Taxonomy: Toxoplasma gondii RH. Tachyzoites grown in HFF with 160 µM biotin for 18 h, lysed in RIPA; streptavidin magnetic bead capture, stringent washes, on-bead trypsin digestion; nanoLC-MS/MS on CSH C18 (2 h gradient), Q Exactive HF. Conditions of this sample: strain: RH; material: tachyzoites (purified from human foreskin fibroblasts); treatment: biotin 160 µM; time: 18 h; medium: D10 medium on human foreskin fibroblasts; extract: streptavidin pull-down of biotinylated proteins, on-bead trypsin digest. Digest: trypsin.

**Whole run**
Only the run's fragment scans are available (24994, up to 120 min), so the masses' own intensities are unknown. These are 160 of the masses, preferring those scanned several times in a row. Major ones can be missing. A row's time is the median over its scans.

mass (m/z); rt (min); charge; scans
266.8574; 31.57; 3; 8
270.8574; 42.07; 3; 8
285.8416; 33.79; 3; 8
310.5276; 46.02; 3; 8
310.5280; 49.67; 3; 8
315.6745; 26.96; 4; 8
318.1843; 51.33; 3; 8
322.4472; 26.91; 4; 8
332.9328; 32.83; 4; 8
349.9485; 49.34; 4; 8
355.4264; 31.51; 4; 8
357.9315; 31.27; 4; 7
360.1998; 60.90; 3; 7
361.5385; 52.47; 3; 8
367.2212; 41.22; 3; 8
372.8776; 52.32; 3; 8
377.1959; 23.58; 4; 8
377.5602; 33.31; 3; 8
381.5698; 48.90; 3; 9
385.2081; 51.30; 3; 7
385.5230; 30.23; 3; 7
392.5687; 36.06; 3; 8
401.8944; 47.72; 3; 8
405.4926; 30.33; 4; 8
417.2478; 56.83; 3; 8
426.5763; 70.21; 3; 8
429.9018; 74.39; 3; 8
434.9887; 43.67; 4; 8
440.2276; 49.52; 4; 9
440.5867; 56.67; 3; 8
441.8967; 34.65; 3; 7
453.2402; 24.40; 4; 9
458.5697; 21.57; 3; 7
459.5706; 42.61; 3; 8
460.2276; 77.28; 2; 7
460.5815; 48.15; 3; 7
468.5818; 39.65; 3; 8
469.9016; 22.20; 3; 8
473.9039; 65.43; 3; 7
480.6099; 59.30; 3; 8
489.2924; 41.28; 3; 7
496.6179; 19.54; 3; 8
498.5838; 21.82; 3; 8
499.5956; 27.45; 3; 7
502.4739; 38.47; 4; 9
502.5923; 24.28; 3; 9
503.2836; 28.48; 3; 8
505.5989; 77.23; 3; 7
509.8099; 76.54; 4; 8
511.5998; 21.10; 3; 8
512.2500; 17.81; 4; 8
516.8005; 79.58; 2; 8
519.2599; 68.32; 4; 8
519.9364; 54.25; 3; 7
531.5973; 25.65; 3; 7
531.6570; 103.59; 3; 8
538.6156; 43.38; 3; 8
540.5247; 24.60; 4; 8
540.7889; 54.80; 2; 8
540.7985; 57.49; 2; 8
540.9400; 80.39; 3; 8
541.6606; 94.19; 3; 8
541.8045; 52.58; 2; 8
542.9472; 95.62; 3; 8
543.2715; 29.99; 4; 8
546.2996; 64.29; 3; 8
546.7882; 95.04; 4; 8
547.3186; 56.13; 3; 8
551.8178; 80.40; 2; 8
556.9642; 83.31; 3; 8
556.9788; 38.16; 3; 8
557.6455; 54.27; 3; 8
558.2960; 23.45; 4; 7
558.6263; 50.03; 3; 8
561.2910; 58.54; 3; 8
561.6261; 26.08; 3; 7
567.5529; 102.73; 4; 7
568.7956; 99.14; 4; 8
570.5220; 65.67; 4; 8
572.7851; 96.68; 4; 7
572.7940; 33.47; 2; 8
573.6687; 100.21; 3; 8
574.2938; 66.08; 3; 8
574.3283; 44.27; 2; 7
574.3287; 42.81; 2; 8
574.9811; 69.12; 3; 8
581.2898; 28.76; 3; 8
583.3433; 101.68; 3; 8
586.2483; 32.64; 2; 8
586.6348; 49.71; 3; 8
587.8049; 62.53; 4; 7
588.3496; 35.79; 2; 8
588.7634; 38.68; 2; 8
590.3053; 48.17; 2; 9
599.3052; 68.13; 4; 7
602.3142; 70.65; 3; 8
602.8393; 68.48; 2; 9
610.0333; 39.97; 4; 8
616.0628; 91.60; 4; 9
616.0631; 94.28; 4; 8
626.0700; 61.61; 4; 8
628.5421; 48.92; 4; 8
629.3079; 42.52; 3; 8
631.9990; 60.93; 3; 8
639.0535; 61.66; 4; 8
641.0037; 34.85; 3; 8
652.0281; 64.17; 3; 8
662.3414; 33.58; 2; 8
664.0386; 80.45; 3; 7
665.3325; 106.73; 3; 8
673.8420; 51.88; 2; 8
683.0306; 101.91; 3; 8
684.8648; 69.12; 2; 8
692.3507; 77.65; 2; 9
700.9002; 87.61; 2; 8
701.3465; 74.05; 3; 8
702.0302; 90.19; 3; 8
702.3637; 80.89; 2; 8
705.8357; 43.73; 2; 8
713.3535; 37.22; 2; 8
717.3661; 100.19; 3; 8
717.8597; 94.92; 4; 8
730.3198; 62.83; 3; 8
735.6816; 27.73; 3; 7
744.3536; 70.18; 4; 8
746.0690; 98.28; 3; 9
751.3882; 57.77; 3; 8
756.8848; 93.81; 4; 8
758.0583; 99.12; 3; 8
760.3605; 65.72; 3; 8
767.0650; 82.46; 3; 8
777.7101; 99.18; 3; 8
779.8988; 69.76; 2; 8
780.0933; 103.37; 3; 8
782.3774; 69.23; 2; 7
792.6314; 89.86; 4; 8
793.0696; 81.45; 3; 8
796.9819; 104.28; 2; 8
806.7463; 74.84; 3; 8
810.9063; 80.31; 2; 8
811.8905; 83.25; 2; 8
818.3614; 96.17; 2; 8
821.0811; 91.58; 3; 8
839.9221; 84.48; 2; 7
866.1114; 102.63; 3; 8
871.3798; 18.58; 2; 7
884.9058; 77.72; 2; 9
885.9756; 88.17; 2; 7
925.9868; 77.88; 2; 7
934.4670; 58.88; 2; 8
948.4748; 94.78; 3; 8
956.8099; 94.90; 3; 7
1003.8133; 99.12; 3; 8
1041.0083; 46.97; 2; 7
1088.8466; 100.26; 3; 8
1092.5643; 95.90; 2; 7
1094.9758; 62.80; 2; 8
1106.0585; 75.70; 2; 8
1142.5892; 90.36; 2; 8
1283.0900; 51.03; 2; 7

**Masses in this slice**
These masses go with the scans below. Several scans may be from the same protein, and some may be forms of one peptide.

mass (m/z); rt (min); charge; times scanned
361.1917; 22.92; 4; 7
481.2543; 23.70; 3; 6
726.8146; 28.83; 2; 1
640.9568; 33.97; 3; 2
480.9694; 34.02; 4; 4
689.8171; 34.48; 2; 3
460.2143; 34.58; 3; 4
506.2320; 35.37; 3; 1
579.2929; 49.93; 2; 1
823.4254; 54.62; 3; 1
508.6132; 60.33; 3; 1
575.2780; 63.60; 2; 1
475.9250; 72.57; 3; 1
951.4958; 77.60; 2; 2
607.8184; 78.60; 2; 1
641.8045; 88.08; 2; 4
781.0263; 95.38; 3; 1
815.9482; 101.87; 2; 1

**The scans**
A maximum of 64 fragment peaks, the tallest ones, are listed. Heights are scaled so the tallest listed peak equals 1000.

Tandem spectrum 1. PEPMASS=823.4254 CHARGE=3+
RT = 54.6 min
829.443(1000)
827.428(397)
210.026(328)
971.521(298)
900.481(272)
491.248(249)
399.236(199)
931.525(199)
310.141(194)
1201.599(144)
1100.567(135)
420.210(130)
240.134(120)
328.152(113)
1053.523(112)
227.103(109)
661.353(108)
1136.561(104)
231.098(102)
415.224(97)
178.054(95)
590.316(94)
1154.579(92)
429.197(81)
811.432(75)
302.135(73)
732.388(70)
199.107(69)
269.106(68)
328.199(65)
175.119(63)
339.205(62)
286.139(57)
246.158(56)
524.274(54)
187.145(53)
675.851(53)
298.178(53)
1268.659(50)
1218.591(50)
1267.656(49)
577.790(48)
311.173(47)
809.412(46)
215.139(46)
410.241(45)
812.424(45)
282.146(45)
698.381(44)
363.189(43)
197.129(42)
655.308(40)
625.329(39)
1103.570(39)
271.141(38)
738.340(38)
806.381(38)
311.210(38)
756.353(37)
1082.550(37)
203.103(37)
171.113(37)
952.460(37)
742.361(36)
Peak assignments: y3 at 363.19, y4 at 420.21, y5 at 491.25, y6 at 590.32, y7 at 661.35, y8 at 732.39, y9 at 829.44, y9²⁺ at 415.22, y10 at 900.48, y11 at 971.52, y12 at 1100.57, y13 at 1201.60, b4 at 328.20, b5 at 399.24, b8 at 698.38, b9 at 827.43, b11 at 1053.52, b12 at 1154.58, b12²⁺ at 577.79, b13 at 1267.66, y9-H2O at 811.43, y9-NH3 at 812.42, y12-H2O at 1082.55, b3-NH3 at 240.13, b4-NH3 at 311.17, b9-H2O at 809.41, b12-H2O at 1136.56, b13-H2O²⁺ at 625.33, b14-H2O²⁺ at 675.85, internal AV at 171.11, internal TL-CO at 187.15, internal TL-H2O at 197.13, internal PT at 199.11, internal TT at 203.10, internal TL at 215.14, internal EP at 227.10, internal TE at 231.10, internal AGAA at 271.14, internal TEA at 302.14, internal TEP-H2O at 310.14, internal TEP at 328.15, internal PAAV at 339.21, internal PAAVA at 410.24, internal PTTE at 429.20, b13 iso1 at 1268.66
Plausible peptides:
  KAGAAPTTEPETLTEAAPAAVAGSEK (confidence 99%)

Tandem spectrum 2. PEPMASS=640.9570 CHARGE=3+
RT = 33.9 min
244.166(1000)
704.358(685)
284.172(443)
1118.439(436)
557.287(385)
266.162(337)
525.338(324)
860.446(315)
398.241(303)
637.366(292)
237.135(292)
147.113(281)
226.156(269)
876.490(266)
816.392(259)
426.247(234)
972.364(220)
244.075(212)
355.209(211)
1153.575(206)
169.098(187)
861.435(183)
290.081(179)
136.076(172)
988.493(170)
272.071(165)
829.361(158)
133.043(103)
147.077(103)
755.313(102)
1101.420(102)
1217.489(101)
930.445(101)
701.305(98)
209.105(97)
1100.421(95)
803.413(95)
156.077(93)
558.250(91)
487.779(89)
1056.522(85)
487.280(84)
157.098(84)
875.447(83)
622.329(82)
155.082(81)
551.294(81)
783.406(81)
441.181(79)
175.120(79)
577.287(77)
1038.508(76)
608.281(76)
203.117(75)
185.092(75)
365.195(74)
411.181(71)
Peak assignments: y1 at 147.11, y2 at 284.17, y3 at 355.21, y4 at 426.25, y5 at 557.29, y6 at 704.36, y8 at 860.45, y10 at 988.49, y15²⁺ at 816.39, b2 at 290.08, b10 at 1118.44, y2-H2O at 266.16, b2-H2O at 272.07, b6-H2O at 755.31, b8-H2O at 972.36, b10-H2O at 1100.42, b10-NH3 at 1101.42, internal GV at 157.10, internal AH at 209.11, internal MAAH at 411.18, internal PRETC(+57.02)G at 701.31, Imm-C(cam) at 133.04
Plausible peptides:
  EC(+57.02)PRETC(+57.02)GAGVFMAAHK (confidence 99%)
Looks chimeric with: KPC(+57.02)IVYNYPK/2 at m/z 641.34, with b2 at 226.16, y2 at 244.17, y6 at 783.41, b7 at 875.45, b8 at 1038.51, y8 at 1056.52, y9 at 1153.58

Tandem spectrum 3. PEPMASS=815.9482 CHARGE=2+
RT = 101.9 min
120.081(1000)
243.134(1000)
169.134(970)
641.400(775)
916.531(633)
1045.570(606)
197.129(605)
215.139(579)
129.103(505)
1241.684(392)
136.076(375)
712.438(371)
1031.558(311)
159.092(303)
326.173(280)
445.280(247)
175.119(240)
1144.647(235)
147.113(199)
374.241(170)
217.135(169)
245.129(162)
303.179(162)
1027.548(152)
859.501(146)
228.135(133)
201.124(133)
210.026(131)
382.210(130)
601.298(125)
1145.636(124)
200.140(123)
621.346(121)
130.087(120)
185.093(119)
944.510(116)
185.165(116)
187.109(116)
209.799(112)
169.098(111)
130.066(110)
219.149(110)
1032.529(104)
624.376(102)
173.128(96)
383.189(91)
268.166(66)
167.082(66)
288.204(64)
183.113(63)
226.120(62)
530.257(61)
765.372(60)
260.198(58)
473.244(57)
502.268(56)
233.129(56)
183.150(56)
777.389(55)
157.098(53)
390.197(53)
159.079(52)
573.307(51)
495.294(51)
Peak assignments: y1 at 147.11, y2 at 260.20, y3 at 374.24, y4 at 445.28, y6 at 641.40, y7 at 712.44, y8 at 859.50, y9 at 916.53, y10 at 1045.57, y11 at 1144.65, y12 at 1241.68, y12²⁺ at 621.35, b2 at 243.13, b3 at 390.20, y1-H2O at 129.10, y1-NH3 at 130.09, y6-NH3 at 624.38, y10-H2O at 1027.55, a2 at 215.14, internal AP at 169.10, internal PV-CO at 169.13, internal PV at 197.13, internal NL-CO at 200.14, internal FP-CO at 217.14, internal NL at 228.14, internal FP at 245.13, internal APV at 268.17, internal PVE at 326.17, internal PVAN at 382.21, internal EFPV at 473.24, internal PVANL at 495.29, internal PVEGFA at 601.30, Imm-F at 120.08
Plausible peptides:
  LEFPVEGFAPVANLK (confidence 99%)

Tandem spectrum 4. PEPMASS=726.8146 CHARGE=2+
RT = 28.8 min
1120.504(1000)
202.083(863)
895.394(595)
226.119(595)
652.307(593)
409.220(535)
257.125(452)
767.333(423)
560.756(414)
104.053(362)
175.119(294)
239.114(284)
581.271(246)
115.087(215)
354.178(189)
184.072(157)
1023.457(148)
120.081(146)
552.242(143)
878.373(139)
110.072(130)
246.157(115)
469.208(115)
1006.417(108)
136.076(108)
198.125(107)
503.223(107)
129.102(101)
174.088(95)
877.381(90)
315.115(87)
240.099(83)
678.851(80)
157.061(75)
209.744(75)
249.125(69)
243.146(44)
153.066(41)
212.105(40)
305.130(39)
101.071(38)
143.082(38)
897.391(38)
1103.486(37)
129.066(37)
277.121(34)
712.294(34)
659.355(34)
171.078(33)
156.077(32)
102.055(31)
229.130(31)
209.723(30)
Peak assignments: y1 at 175.12, y2 at 246.16, y3 at 409.22, y5 at 581.27, y6 at 652.31, y7 at 767.33, y8 at 895.39, y9 at 1023.46, y10 at 1120.50, y10²⁺ at 560.76, b3 at 202.08, y2-NH3 at 229.13, y8-H2O at 877.38, y8-NH3 at 878.37, y9-NH3 at 1006.42, y9-H2O²⁺ at 503.22, y10-NH3 at 1103.49, y10-NH3²⁺ at 552.24, b3-H2O at 184.07, b4-H2O at 315.12, a3 at 174.09, internal AG at 129.07, internal PQ-CO at 198.13, internal PQ at 226.12, internal QQ at 257.13, internal PQQ at 354.18, internal PQQD at 469.21, Imm-Q at 101.07, Imm-M at 104.05, Imm-Y at 136.08
Plausible peptides:
  GGSMPQQDAGDYAR (confidence 99%)

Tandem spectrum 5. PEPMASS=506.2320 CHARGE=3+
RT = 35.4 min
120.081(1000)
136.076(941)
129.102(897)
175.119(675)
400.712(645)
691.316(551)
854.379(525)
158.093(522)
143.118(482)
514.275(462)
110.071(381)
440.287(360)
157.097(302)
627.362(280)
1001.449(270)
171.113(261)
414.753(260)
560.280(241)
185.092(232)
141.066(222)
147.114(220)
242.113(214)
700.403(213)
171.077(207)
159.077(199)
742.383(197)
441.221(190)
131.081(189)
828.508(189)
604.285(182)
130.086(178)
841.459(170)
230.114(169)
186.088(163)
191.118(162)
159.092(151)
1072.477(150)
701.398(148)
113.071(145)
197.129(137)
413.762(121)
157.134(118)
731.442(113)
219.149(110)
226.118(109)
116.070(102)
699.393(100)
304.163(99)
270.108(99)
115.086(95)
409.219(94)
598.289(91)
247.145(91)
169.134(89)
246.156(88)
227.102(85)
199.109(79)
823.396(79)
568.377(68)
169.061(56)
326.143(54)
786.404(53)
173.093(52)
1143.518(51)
Peak assignments: y1 at 175.12, y2 at 304.16, y3 at 441.22, y4 at 604.29, y5 at 691.32, y6 at 854.38, y7 at 1001.45, y8 at 1072.48, y9 at 1143.52, b2 at 186.09, b2-NH3 at 169.06, b3-NH3 at 270.11, a2 at 158.09, internal SAA at 230.11, Imm-H at 110.07, Imm-F at 120.08, Imm-Y at 136.08
Plausible peptides:
  NATSAAFYSYHER (confidence 99%)

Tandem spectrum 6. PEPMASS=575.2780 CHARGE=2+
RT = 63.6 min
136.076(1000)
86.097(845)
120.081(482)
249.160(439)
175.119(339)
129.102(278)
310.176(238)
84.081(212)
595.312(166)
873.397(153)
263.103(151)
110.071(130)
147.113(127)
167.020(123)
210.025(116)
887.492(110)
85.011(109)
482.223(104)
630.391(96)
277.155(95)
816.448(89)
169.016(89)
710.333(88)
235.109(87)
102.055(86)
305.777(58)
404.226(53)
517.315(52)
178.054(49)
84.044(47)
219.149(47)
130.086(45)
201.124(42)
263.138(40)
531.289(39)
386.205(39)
Peak assignments: y1 at 147.11, y2 at 310.18, y4 at 482.22, y5 at 595.31, y6 at 710.33, y7 at 873.40, b2 at 277.16, y1-H2O at 129.10, y1-NH3 at 130.09, a2 at 249.16, Imm-K-NH3 at 84.08, Imm-L/I at 86.10, Imm-Y at 136.08
Plausible peptides:
  LYYDIGDYK (confidence 99%)

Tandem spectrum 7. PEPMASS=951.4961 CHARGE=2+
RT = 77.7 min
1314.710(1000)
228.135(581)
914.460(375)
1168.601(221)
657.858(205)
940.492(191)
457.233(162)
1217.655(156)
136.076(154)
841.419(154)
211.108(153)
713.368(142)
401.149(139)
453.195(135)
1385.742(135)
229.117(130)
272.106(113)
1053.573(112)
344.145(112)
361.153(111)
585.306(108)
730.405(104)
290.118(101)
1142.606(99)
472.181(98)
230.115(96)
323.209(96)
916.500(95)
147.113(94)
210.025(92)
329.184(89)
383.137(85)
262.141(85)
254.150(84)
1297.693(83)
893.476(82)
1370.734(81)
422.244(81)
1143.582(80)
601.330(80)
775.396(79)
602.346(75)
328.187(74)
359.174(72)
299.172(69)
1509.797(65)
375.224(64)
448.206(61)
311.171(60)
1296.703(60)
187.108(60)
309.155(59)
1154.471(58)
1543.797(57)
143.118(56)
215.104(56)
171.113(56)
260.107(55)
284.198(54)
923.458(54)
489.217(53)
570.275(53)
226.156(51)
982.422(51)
Peak assignments: y1 at 147.11, y2 at 262.14, y3 at 375.22, y5 at 602.35, y6 at 730.41, y7 at 893.48, y10 at 1217.66, y11 at 1314.71, y11²⁺ at 657.86, y12 at 1385.74, y14 at 1543.80, b2 at 228.14, b3 at 359.17, y11-H2O at 1296.70, y11-NH3 at 1297.69, b2-NH3 at 211.11, b6-H2O at 570.28, internal ID at 229.12, internal SAA at 230.12, internal QM at 260.11, internal MSA-H2O at 272.11, internal MSA at 290.12, internal PPN at 309.16, internal VID at 328.19, internal MSAA at 361.15, internal PPNL at 422.24, internal PPNLY at 585.31, Imm-Y at 136.08
Plausible peptides:
  VQMSAAPPNLYQQVIDK (confidence 99%)

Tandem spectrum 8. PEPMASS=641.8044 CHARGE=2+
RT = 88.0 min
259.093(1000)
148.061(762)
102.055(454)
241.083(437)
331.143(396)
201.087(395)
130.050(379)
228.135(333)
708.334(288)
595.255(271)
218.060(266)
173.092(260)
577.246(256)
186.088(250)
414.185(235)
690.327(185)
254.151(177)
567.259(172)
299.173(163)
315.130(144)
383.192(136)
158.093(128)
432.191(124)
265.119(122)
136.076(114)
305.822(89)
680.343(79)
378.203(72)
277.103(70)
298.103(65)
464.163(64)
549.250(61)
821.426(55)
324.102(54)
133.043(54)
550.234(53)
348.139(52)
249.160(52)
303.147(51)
Peak assignments: y1 at 148.06, y2 at 277.10, y3 at 348.14, b2 at 218.06, b3 at 331.14, b4 at 432.19, b5 at 595.26, b6 at 708.33, b7 at 821.43, y1-H2O at 130.05, y2-H2O at 259.09, b4-H2O at 414.19, b5-H2O at 577.25, b6-H2O at 690.33, a1 at 133.04, a3 at 303.15, a5 at 567.26, a6 at 680.34, internal NA-CO at 158.09, internal AE-CO at 173.09, internal NA at 186.09, internal AE at 201.09, internal LN at 228.14, internal TY at 265.12, internal LNA at 299.17, internal NAE at 315.13, internal LTY at 378.20, Imm-E at 102.06, Imm-Y at 136.08
Plausible peptides:
  C(+57.02)GLTYILNAEE (confidence 99%)

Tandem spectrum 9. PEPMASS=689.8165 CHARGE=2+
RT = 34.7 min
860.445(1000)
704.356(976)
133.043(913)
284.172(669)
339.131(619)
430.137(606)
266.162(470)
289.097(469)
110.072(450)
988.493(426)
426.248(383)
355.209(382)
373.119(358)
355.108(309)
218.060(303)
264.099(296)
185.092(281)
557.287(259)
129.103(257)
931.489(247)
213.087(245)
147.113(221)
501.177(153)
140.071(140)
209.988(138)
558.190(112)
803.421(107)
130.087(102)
Compared with scan 2, this peptide measures about 542.23 Da lighter. Recurring here: that scan's y1, y2, y3, y4, y5, y6, y8 and y10.
Peak assignments: y1 at 147.11, y2 at 284.17, y3 at 355.21, y4 at 426.25, y5 at 557.29, y6 at 704.36, y7 at 803.42, y8 at 860.45, y9 at 931.49, y10 at 988.49, y1-H2O at 129.10, y1-NH3 at 130.09, y2-H2O at 266.16, b2-H2O at 213.09, b3-H2O at 373.12, b4-H2O at 430.14, b5-H2O at 501.18, internal C(+57.02)G at 218.06, internal C(+57.02)GA at 289.10, Imm-H at 110.07, Imm-C(cam) at 133.04
Plausible peptides:
  ETC(+57.02)GAGVFMAAHK (confidence 99%)

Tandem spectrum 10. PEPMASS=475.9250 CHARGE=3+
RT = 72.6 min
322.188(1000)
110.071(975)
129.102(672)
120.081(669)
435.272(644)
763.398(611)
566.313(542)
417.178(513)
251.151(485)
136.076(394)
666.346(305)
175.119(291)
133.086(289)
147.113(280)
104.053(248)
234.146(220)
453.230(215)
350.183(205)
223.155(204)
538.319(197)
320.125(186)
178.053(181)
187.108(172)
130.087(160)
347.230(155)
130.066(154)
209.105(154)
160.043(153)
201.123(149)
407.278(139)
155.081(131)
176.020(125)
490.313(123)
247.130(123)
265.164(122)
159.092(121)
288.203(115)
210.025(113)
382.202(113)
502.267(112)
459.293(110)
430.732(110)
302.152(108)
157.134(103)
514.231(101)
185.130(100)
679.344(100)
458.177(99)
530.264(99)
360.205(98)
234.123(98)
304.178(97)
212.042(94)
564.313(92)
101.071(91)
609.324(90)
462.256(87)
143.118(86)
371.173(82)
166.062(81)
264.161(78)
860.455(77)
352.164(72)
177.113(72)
Peak assignments: y1 at 147.11, y2 at 234.15, y3 at 347.23, y4 at 462.26, y5 at 609.32, y6 at 666.35, y7 at 763.40, y7²⁺ at 382.20, y8 at 860.46, y8²⁺ at 430.73, b2 at 251.15, b3 at 322.19, b4 at 435.27, b5 at 566.31, y1-H2O at 129.10, y1-NH3 at 130.09, b3-H2O at 304.18, a2 at 223.16, a4 at 407.28, a5 at 538.32, internal PG at 155.08, internal AL-CO at 157.13, internal AL at 185.13, internal IS at 201.12, internal HA at 209.11, internal PGF at 302.15, internal GFD at 320.13, internal PGFD at 417.18, internal HALM at 453.23, internal PPGFD at 514.23, internal PGFDI at 530.26, Imm-M at 104.05, Imm-H at 110.07, Imm-F at 120.08
Plausible peptides:
  LHALMPPGFDISK (confidence 99%)

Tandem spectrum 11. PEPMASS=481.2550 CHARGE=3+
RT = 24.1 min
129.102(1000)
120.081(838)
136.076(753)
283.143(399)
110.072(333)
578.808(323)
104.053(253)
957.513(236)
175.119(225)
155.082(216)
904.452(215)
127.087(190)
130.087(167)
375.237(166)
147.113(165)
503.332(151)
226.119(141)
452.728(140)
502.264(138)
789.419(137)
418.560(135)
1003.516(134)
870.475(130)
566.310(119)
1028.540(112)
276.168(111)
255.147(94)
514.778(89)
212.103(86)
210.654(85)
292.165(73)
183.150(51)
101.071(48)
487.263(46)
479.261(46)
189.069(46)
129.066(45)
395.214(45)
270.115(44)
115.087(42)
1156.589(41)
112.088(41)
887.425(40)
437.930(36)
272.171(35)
Peak assignments: y1 at 175.12, y2 at 276.17, y3 at 375.24, y4 at 503.33, y7 at 789.42, y7²⁺ at 395.21, y8 at 904.45, y8²⁺ at 452.73, y9 at 1003.52, y9²⁺ at 502.26, y10²⁺ at 566.31, y8-NH3 at 887.43, a2 at 283.14, internal YK at 292.17, Imm-R-NH3 at 112.09, Imm-F at 120.08, Imm-Y at 136.08
Plausible peptides:
  FYKVDGNDKVTR (confidence 99%)

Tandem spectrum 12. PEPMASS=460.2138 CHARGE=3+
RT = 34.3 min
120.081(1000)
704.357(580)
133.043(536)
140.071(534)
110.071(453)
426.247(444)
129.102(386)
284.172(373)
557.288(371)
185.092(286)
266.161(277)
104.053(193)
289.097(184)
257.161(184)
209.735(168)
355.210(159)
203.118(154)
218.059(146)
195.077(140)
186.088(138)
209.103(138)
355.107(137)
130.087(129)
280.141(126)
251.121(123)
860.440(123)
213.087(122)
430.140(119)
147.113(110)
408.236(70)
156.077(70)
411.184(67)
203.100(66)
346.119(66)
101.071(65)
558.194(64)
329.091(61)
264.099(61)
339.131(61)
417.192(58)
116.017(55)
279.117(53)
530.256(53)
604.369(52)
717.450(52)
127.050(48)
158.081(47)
Same neutral mass as scan 9, in a different charge state and at about the same time. The peaks in common include scan 9's y1, y2, y3, y4, y5, y6 and y8.
Peak assignments: y1 at 147.11, y2 at 284.17, y3 at 355.21, y4 at 426.25, y5 at 557.29, y6 at 704.36, y8 at 860.44, y1-H2O at 129.10, y1-NH3 at 130.09, y2-H2O at 266.16, y4-H2O at 408.24, b2-H2O at 213.09, b4-H2O at 430.14, b6-H2O at 558.19, a2 at 203.10, internal GAG at 186.09, internal AH at 209.10, internal C(+57.02)G at 218.06, internal FM-CO at 251.12, internal FM at 279.12, internal AAH at 280.14, internal C(+57.02)GA at 289.10, internal C(+57.02)GAG at 346.12, internal MAAH at 411.18, Imm-M at 104.05, Imm-H at 110.07, Imm-F at 120.08, Imm-C(cam) at 133.04
Plausible peptides:
  ETC(+57.02)GAGVFMAAHK (confidence 99%)

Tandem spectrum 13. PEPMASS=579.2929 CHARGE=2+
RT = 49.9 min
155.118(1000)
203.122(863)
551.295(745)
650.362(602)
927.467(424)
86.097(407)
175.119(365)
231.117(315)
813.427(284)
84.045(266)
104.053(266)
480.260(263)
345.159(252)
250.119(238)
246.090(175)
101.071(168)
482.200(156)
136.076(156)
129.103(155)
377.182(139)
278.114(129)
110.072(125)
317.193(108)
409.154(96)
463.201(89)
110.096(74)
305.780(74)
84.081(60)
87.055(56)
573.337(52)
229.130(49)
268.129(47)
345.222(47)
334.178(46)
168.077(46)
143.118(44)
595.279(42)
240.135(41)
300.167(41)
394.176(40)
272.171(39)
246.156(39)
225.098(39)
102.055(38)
Peak assignments: y1 at 175.12, y2 at 246.16, y3 at 317.19, y4 at 480.26, y5 at 551.30, y6 at 650.36, y7 at 813.43, y8 at 927.47, b2 at 231.12, b3 at 345.16, y2-NH3 at 229.13, y3-NH3 at 300.17, a2 at 203.12, internal MN at 246.09, internal NY-CO at 250.12, internal NY at 278.11, internal YVA at 334.18, internal NYV at 377.18, internal MNY at 409.15, Imm-N at 87.06, Imm-M at 104.05, Imm-Y at 136.08
Plausible peptides:
  VMNYVAYAAR (confidence 99%)

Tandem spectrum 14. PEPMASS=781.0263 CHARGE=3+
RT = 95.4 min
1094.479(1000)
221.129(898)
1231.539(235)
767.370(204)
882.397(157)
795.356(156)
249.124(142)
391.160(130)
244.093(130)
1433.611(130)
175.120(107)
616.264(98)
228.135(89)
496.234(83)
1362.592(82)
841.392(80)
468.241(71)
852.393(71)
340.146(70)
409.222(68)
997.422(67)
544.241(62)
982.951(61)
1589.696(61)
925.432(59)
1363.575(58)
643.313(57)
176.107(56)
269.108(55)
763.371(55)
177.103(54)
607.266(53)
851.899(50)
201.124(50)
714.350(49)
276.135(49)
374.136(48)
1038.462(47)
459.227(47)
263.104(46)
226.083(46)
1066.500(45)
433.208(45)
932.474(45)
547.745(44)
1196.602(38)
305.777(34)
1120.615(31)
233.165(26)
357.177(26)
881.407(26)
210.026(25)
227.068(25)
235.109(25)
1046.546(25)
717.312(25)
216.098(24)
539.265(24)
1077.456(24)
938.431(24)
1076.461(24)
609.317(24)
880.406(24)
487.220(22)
Peak assignments: y1 at 175.12, y3 at 409.22, y6 at 767.37, y7 at 882.40, y8 at 997.42, y9 at 1094.48, y9²⁺ at 547.75, y10 at 1231.54, y11 at 1362.59, y12 at 1433.61, y12²⁺ at 717.31, y14 at 1589.70, y14²⁺ at 795.36, y15²⁺ at 851.90, y16²⁺ at 925.43, y17²⁺ at 982.95, b2 at 249.12, y9-H2O at 1076.46, y9-NH3 at 1077.46, y10-H2O²⁺ at 607.27, y18-NH3²⁺ at 1038.46, a2 at 221.13, internal QD-CO at 216.10, internal GVA at 228.14, internal SF at 235.11, internal QD at 244.09, internal DF at 263.10, internal MH at 269.11, internal FQ at 276.14, internal AMH at 340.15, internal FQD at 391.16, internal DFLG at 433.21, y15²⁺ iso1 at 852.39
Plausible peptides:
  TFQDFLGVAMHPDDTQESFR (confidence 99%)

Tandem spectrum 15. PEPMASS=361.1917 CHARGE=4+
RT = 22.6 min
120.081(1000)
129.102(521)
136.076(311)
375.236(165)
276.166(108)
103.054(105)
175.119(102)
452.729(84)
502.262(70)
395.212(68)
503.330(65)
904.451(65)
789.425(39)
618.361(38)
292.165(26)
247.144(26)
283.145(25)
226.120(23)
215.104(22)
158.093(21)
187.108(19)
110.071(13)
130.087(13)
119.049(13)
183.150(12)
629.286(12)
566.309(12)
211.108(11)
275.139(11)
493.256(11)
Same neutral mass as scan 11, in a different charge state, but 2 min earlier. The peaks in common include that scan's y3, y4, y7, y7²⁺, y8, y8²⁺, y9²⁺ and y10²⁺.
Peak assignments: y1 at 175.12, y2 at 276.17, y3 at 375.24, y4 at 503.33, y5 at 618.36, y7 at 789.43, y7²⁺ at 395.21, y8 at 904.45, y8²⁺ at 452.73, y9²⁺ at 502.26, y10²⁺ at 566.31, y1-NH3 at 158.09, y9-H2O²⁺ at 493.26, a2 at 283.15, internal VD-CO at 187.11, internal VD at 215.10, internal YK at 292.17, Imm-F at 120.08, Imm-Y at 136.08
Plausible peptides:
  FYKVDGNDKVTR (confidence 99%)

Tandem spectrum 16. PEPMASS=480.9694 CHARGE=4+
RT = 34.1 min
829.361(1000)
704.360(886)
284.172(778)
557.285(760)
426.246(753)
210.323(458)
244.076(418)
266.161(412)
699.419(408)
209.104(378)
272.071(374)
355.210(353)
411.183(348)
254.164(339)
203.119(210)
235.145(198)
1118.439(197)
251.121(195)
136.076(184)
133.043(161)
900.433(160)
Same neutral mass as scan 2, at another charge and at about the same time. Shared peaks include that scan's b10, y2, y3, y4, y5 and y6.
Peak assignments: y2 at 284.17, y3 at 355.21, y4 at 426.25, y5 at 557.29, y6 at 704.36, b10 at 1118.44, y2-H2O at 266.16, b2-H2O at 272.07, internal AH at 209.10, internal PR at 254.16, internal MAAH at 411.18, Imm-C(cam) at 133.04
Plausible peptides:
  EC(+57.02)PRETC(+57.02)GAGVFMAAHK (confidence 90%)

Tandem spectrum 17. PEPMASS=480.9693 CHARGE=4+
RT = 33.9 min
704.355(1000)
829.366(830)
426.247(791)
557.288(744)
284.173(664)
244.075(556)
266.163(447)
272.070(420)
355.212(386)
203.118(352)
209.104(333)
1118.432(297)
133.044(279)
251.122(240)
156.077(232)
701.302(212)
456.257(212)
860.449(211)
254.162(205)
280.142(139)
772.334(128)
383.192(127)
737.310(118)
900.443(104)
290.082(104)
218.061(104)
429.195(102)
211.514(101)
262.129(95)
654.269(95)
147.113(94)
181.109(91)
Same precursor as scan 16 and at about the same time. Recurring here: scan 16's b10, y2, y3, y4, y5 and y6.
Peak assignments: y1 at 147.11, y2 at 284.17, y3 at 355.21, y4 at 426.25, y5 at 557.29, y6 at 704.36, y8 at 860.45, b2 at 290.08, b10 at 1118.43, y2-H2O at 266.16, b2-H2O at 272.07, b5-H2O at 654.27, internal AH-CO at 181.11, internal AH at 209.10, internal C(+57.02)G at 218.06, internal PR at 254.16, internal AAH at 280.14, internal PRETC(+57.02)G at 701.30, Imm-C(cam) at 133.04
Plausible peptides:
  EC(+57.02)PRETC(+57.02)GAGVFMAAHK (confidence 99%)

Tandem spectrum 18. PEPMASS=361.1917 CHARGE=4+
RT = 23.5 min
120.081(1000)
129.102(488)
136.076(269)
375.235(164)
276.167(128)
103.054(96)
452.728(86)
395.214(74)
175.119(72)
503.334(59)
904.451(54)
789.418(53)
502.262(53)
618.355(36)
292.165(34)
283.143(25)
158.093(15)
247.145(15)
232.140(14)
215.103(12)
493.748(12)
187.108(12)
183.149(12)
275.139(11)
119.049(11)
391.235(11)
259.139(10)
Same precursor as scan 15. Recurring here: scan 15's y3, y4, y5, y7, y7²⁺, y8, y8²⁺ and y9²⁺.
Peak assignments: y1 at 175.12, y2 at 276.17, y3 at 375.24, y4 at 503.33, y5 at 618.36, y7 at 789.42, y7²⁺ at 395.21, y8 at 904.45, y8²⁺ at 452.73, y9²⁺ at 502.26, y1-NH3 at 158.09, y2-NH3 at 259.14, y9-NH3²⁺ at 493.75, a2 at 283.14, internal VD-CO at 187.11, internal VD at 215.10, internal YK at 292.17, internal YKV at 391.24, Imm-F at 120.08, Imm-Y at 136.08
Plausible peptides:
  FYKVDGNDKVTR (confidence 99%)

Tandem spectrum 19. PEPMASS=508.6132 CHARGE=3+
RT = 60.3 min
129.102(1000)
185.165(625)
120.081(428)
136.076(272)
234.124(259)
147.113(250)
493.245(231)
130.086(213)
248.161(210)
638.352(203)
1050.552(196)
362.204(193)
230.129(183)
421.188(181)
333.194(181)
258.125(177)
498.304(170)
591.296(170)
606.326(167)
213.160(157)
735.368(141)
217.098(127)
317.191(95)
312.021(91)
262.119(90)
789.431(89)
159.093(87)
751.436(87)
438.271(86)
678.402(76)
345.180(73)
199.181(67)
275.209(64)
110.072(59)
Peak assignments: y1 at 147.11, y2 at 275.21, y3 at 438.27, y5 at 638.35, y6 at 751.44, y9 at 1050.55, b2 at 213.16, y1-H2O at 129.10, y1-NH3 at 130.09, a2 at 185.17, Imm-F at 120.08, Imm-Y at 136.08
Plausible peptides:
  LVNFNNAIEAYKK (confidence 99%)

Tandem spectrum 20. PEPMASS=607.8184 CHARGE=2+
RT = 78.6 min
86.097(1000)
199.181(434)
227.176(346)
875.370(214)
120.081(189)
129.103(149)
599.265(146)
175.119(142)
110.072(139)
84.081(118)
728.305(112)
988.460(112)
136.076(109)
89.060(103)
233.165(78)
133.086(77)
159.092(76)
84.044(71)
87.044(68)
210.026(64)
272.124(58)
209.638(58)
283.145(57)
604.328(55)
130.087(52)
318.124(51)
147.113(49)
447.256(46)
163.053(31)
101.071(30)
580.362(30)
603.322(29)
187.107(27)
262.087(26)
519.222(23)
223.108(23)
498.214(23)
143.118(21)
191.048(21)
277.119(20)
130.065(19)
Peak assignments: y1 at 175.12, y3 at 498.21, y4 at 599.27, y5 at 728.31, y6 at 875.37, y7 at 988.46, b2 at 227.18, y2-NH3 at 318.12, a2 at 199.18, internal FE at 277.12, Imm-E-H2O at 84.04, Imm-L/I at 86.10, Imm-F at 120.08, Imm-Y at 136.08
Plausible peptides:
  LLIFETYC(+57.02)R (confidence 99%)

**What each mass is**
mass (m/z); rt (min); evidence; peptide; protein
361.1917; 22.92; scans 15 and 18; FYKVDGNDKVTR; Ribosomal-ubiquitin protein RPS27A (B9PQ37)
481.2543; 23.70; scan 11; FYKVDGNDKVTR; Ribosomal-ubiquitin protein RPS27A (B9PQ37)
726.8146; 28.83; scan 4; GGSMPQQDAGDYAR; Myosin light chain 2, putative (V5B269)
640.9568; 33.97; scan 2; EC(+57.02)PRETC(+57.02)GAGVFMAAHK; Ribosomal-ubiquitin protein RPS27A (B9PQ37)
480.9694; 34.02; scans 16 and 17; EC(+57.02)PRETC(+57.02)GAGVFMAAHK; Ribosomal-ubiquitin protein RPS27A (B9PQ37)
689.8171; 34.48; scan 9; ETC(+57.02)GAGVFMAAHK; Ribosomal-ubiquitin protein RPS27A (B9PQ37)
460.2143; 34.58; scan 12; ETC(+57.02)GAGVFMAAHK; Ribosomal-ubiquitin protein RPS27A (B9PQ37)
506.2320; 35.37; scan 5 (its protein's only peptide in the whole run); NATSAAFYSYHER; Nitric oxide synthase-interacting protein (A0A125YVF0) (rests on one peptide)
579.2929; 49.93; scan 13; VMNYVAYAAR; Alba 1 (B9PYK5)
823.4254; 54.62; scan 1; KAGAAPTTEPETLTEAAPAAVAGSEK; Myosin light chain 2, putative (V5B269)
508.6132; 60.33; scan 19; LVNFNNAIEAYKK; Eukaryotic translation initiation factor 3 subunit E (B6KDN0)
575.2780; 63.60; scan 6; LYYDIGDYK; Eukaryotic translation initiation factor 3 subunit E (B6KDN0)
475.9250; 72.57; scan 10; LHALMPPGFDISK; Myosin light chain 2, putative (V5B269)
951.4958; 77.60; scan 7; VQMSAAPPNLYQQVIDK; Eukaryotic translation initiation factor 3 subunit E (B6KDN0)
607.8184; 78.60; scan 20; LLIFETYC(+57.02)R; Eukaryotic translation initiation factor 3 subunit E (B6KDN0)
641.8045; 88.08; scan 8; C(+57.02)GLTYILNAEE; Ribosomal-ubiquitin protein RPS27A (B9PQ37)
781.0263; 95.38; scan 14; TFQDFLGVAMHPDDTQESFR; Myosin light chain 2, putative (V5B269)
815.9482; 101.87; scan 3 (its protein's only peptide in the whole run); LEFPVEGFAPVANLK; DEAD box protein 1 (A0A125YJL1) (rests on one peptide)

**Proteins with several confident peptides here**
- Scans 1, 4, 10 and 14: 4 peptides of Myosin light chain 2, putative (BN1205_054400, V5B269). These scans cover residues 189-201, 211-236, 249-262 and 284-303 of its 367 residues.
- Scans 2, 8, 9, 11, 12, 15, 16, 17 and 18: 4 peptides of Ribosomal-ubiquitin protein RPS27A (BN1205_006260, B9PQ37). These scans cover residues 105-116, 120-136 and 144-154 of its 154 residues.
- Scans 6, 7, 19 and 20: 4 peptides of Eukaryotic translation initiation factor 3 subunit E (BN1205_020770, B6KDN0). These scans cover residues 83-95, 144-152, 432-440 and 485-501 of its 601 residues.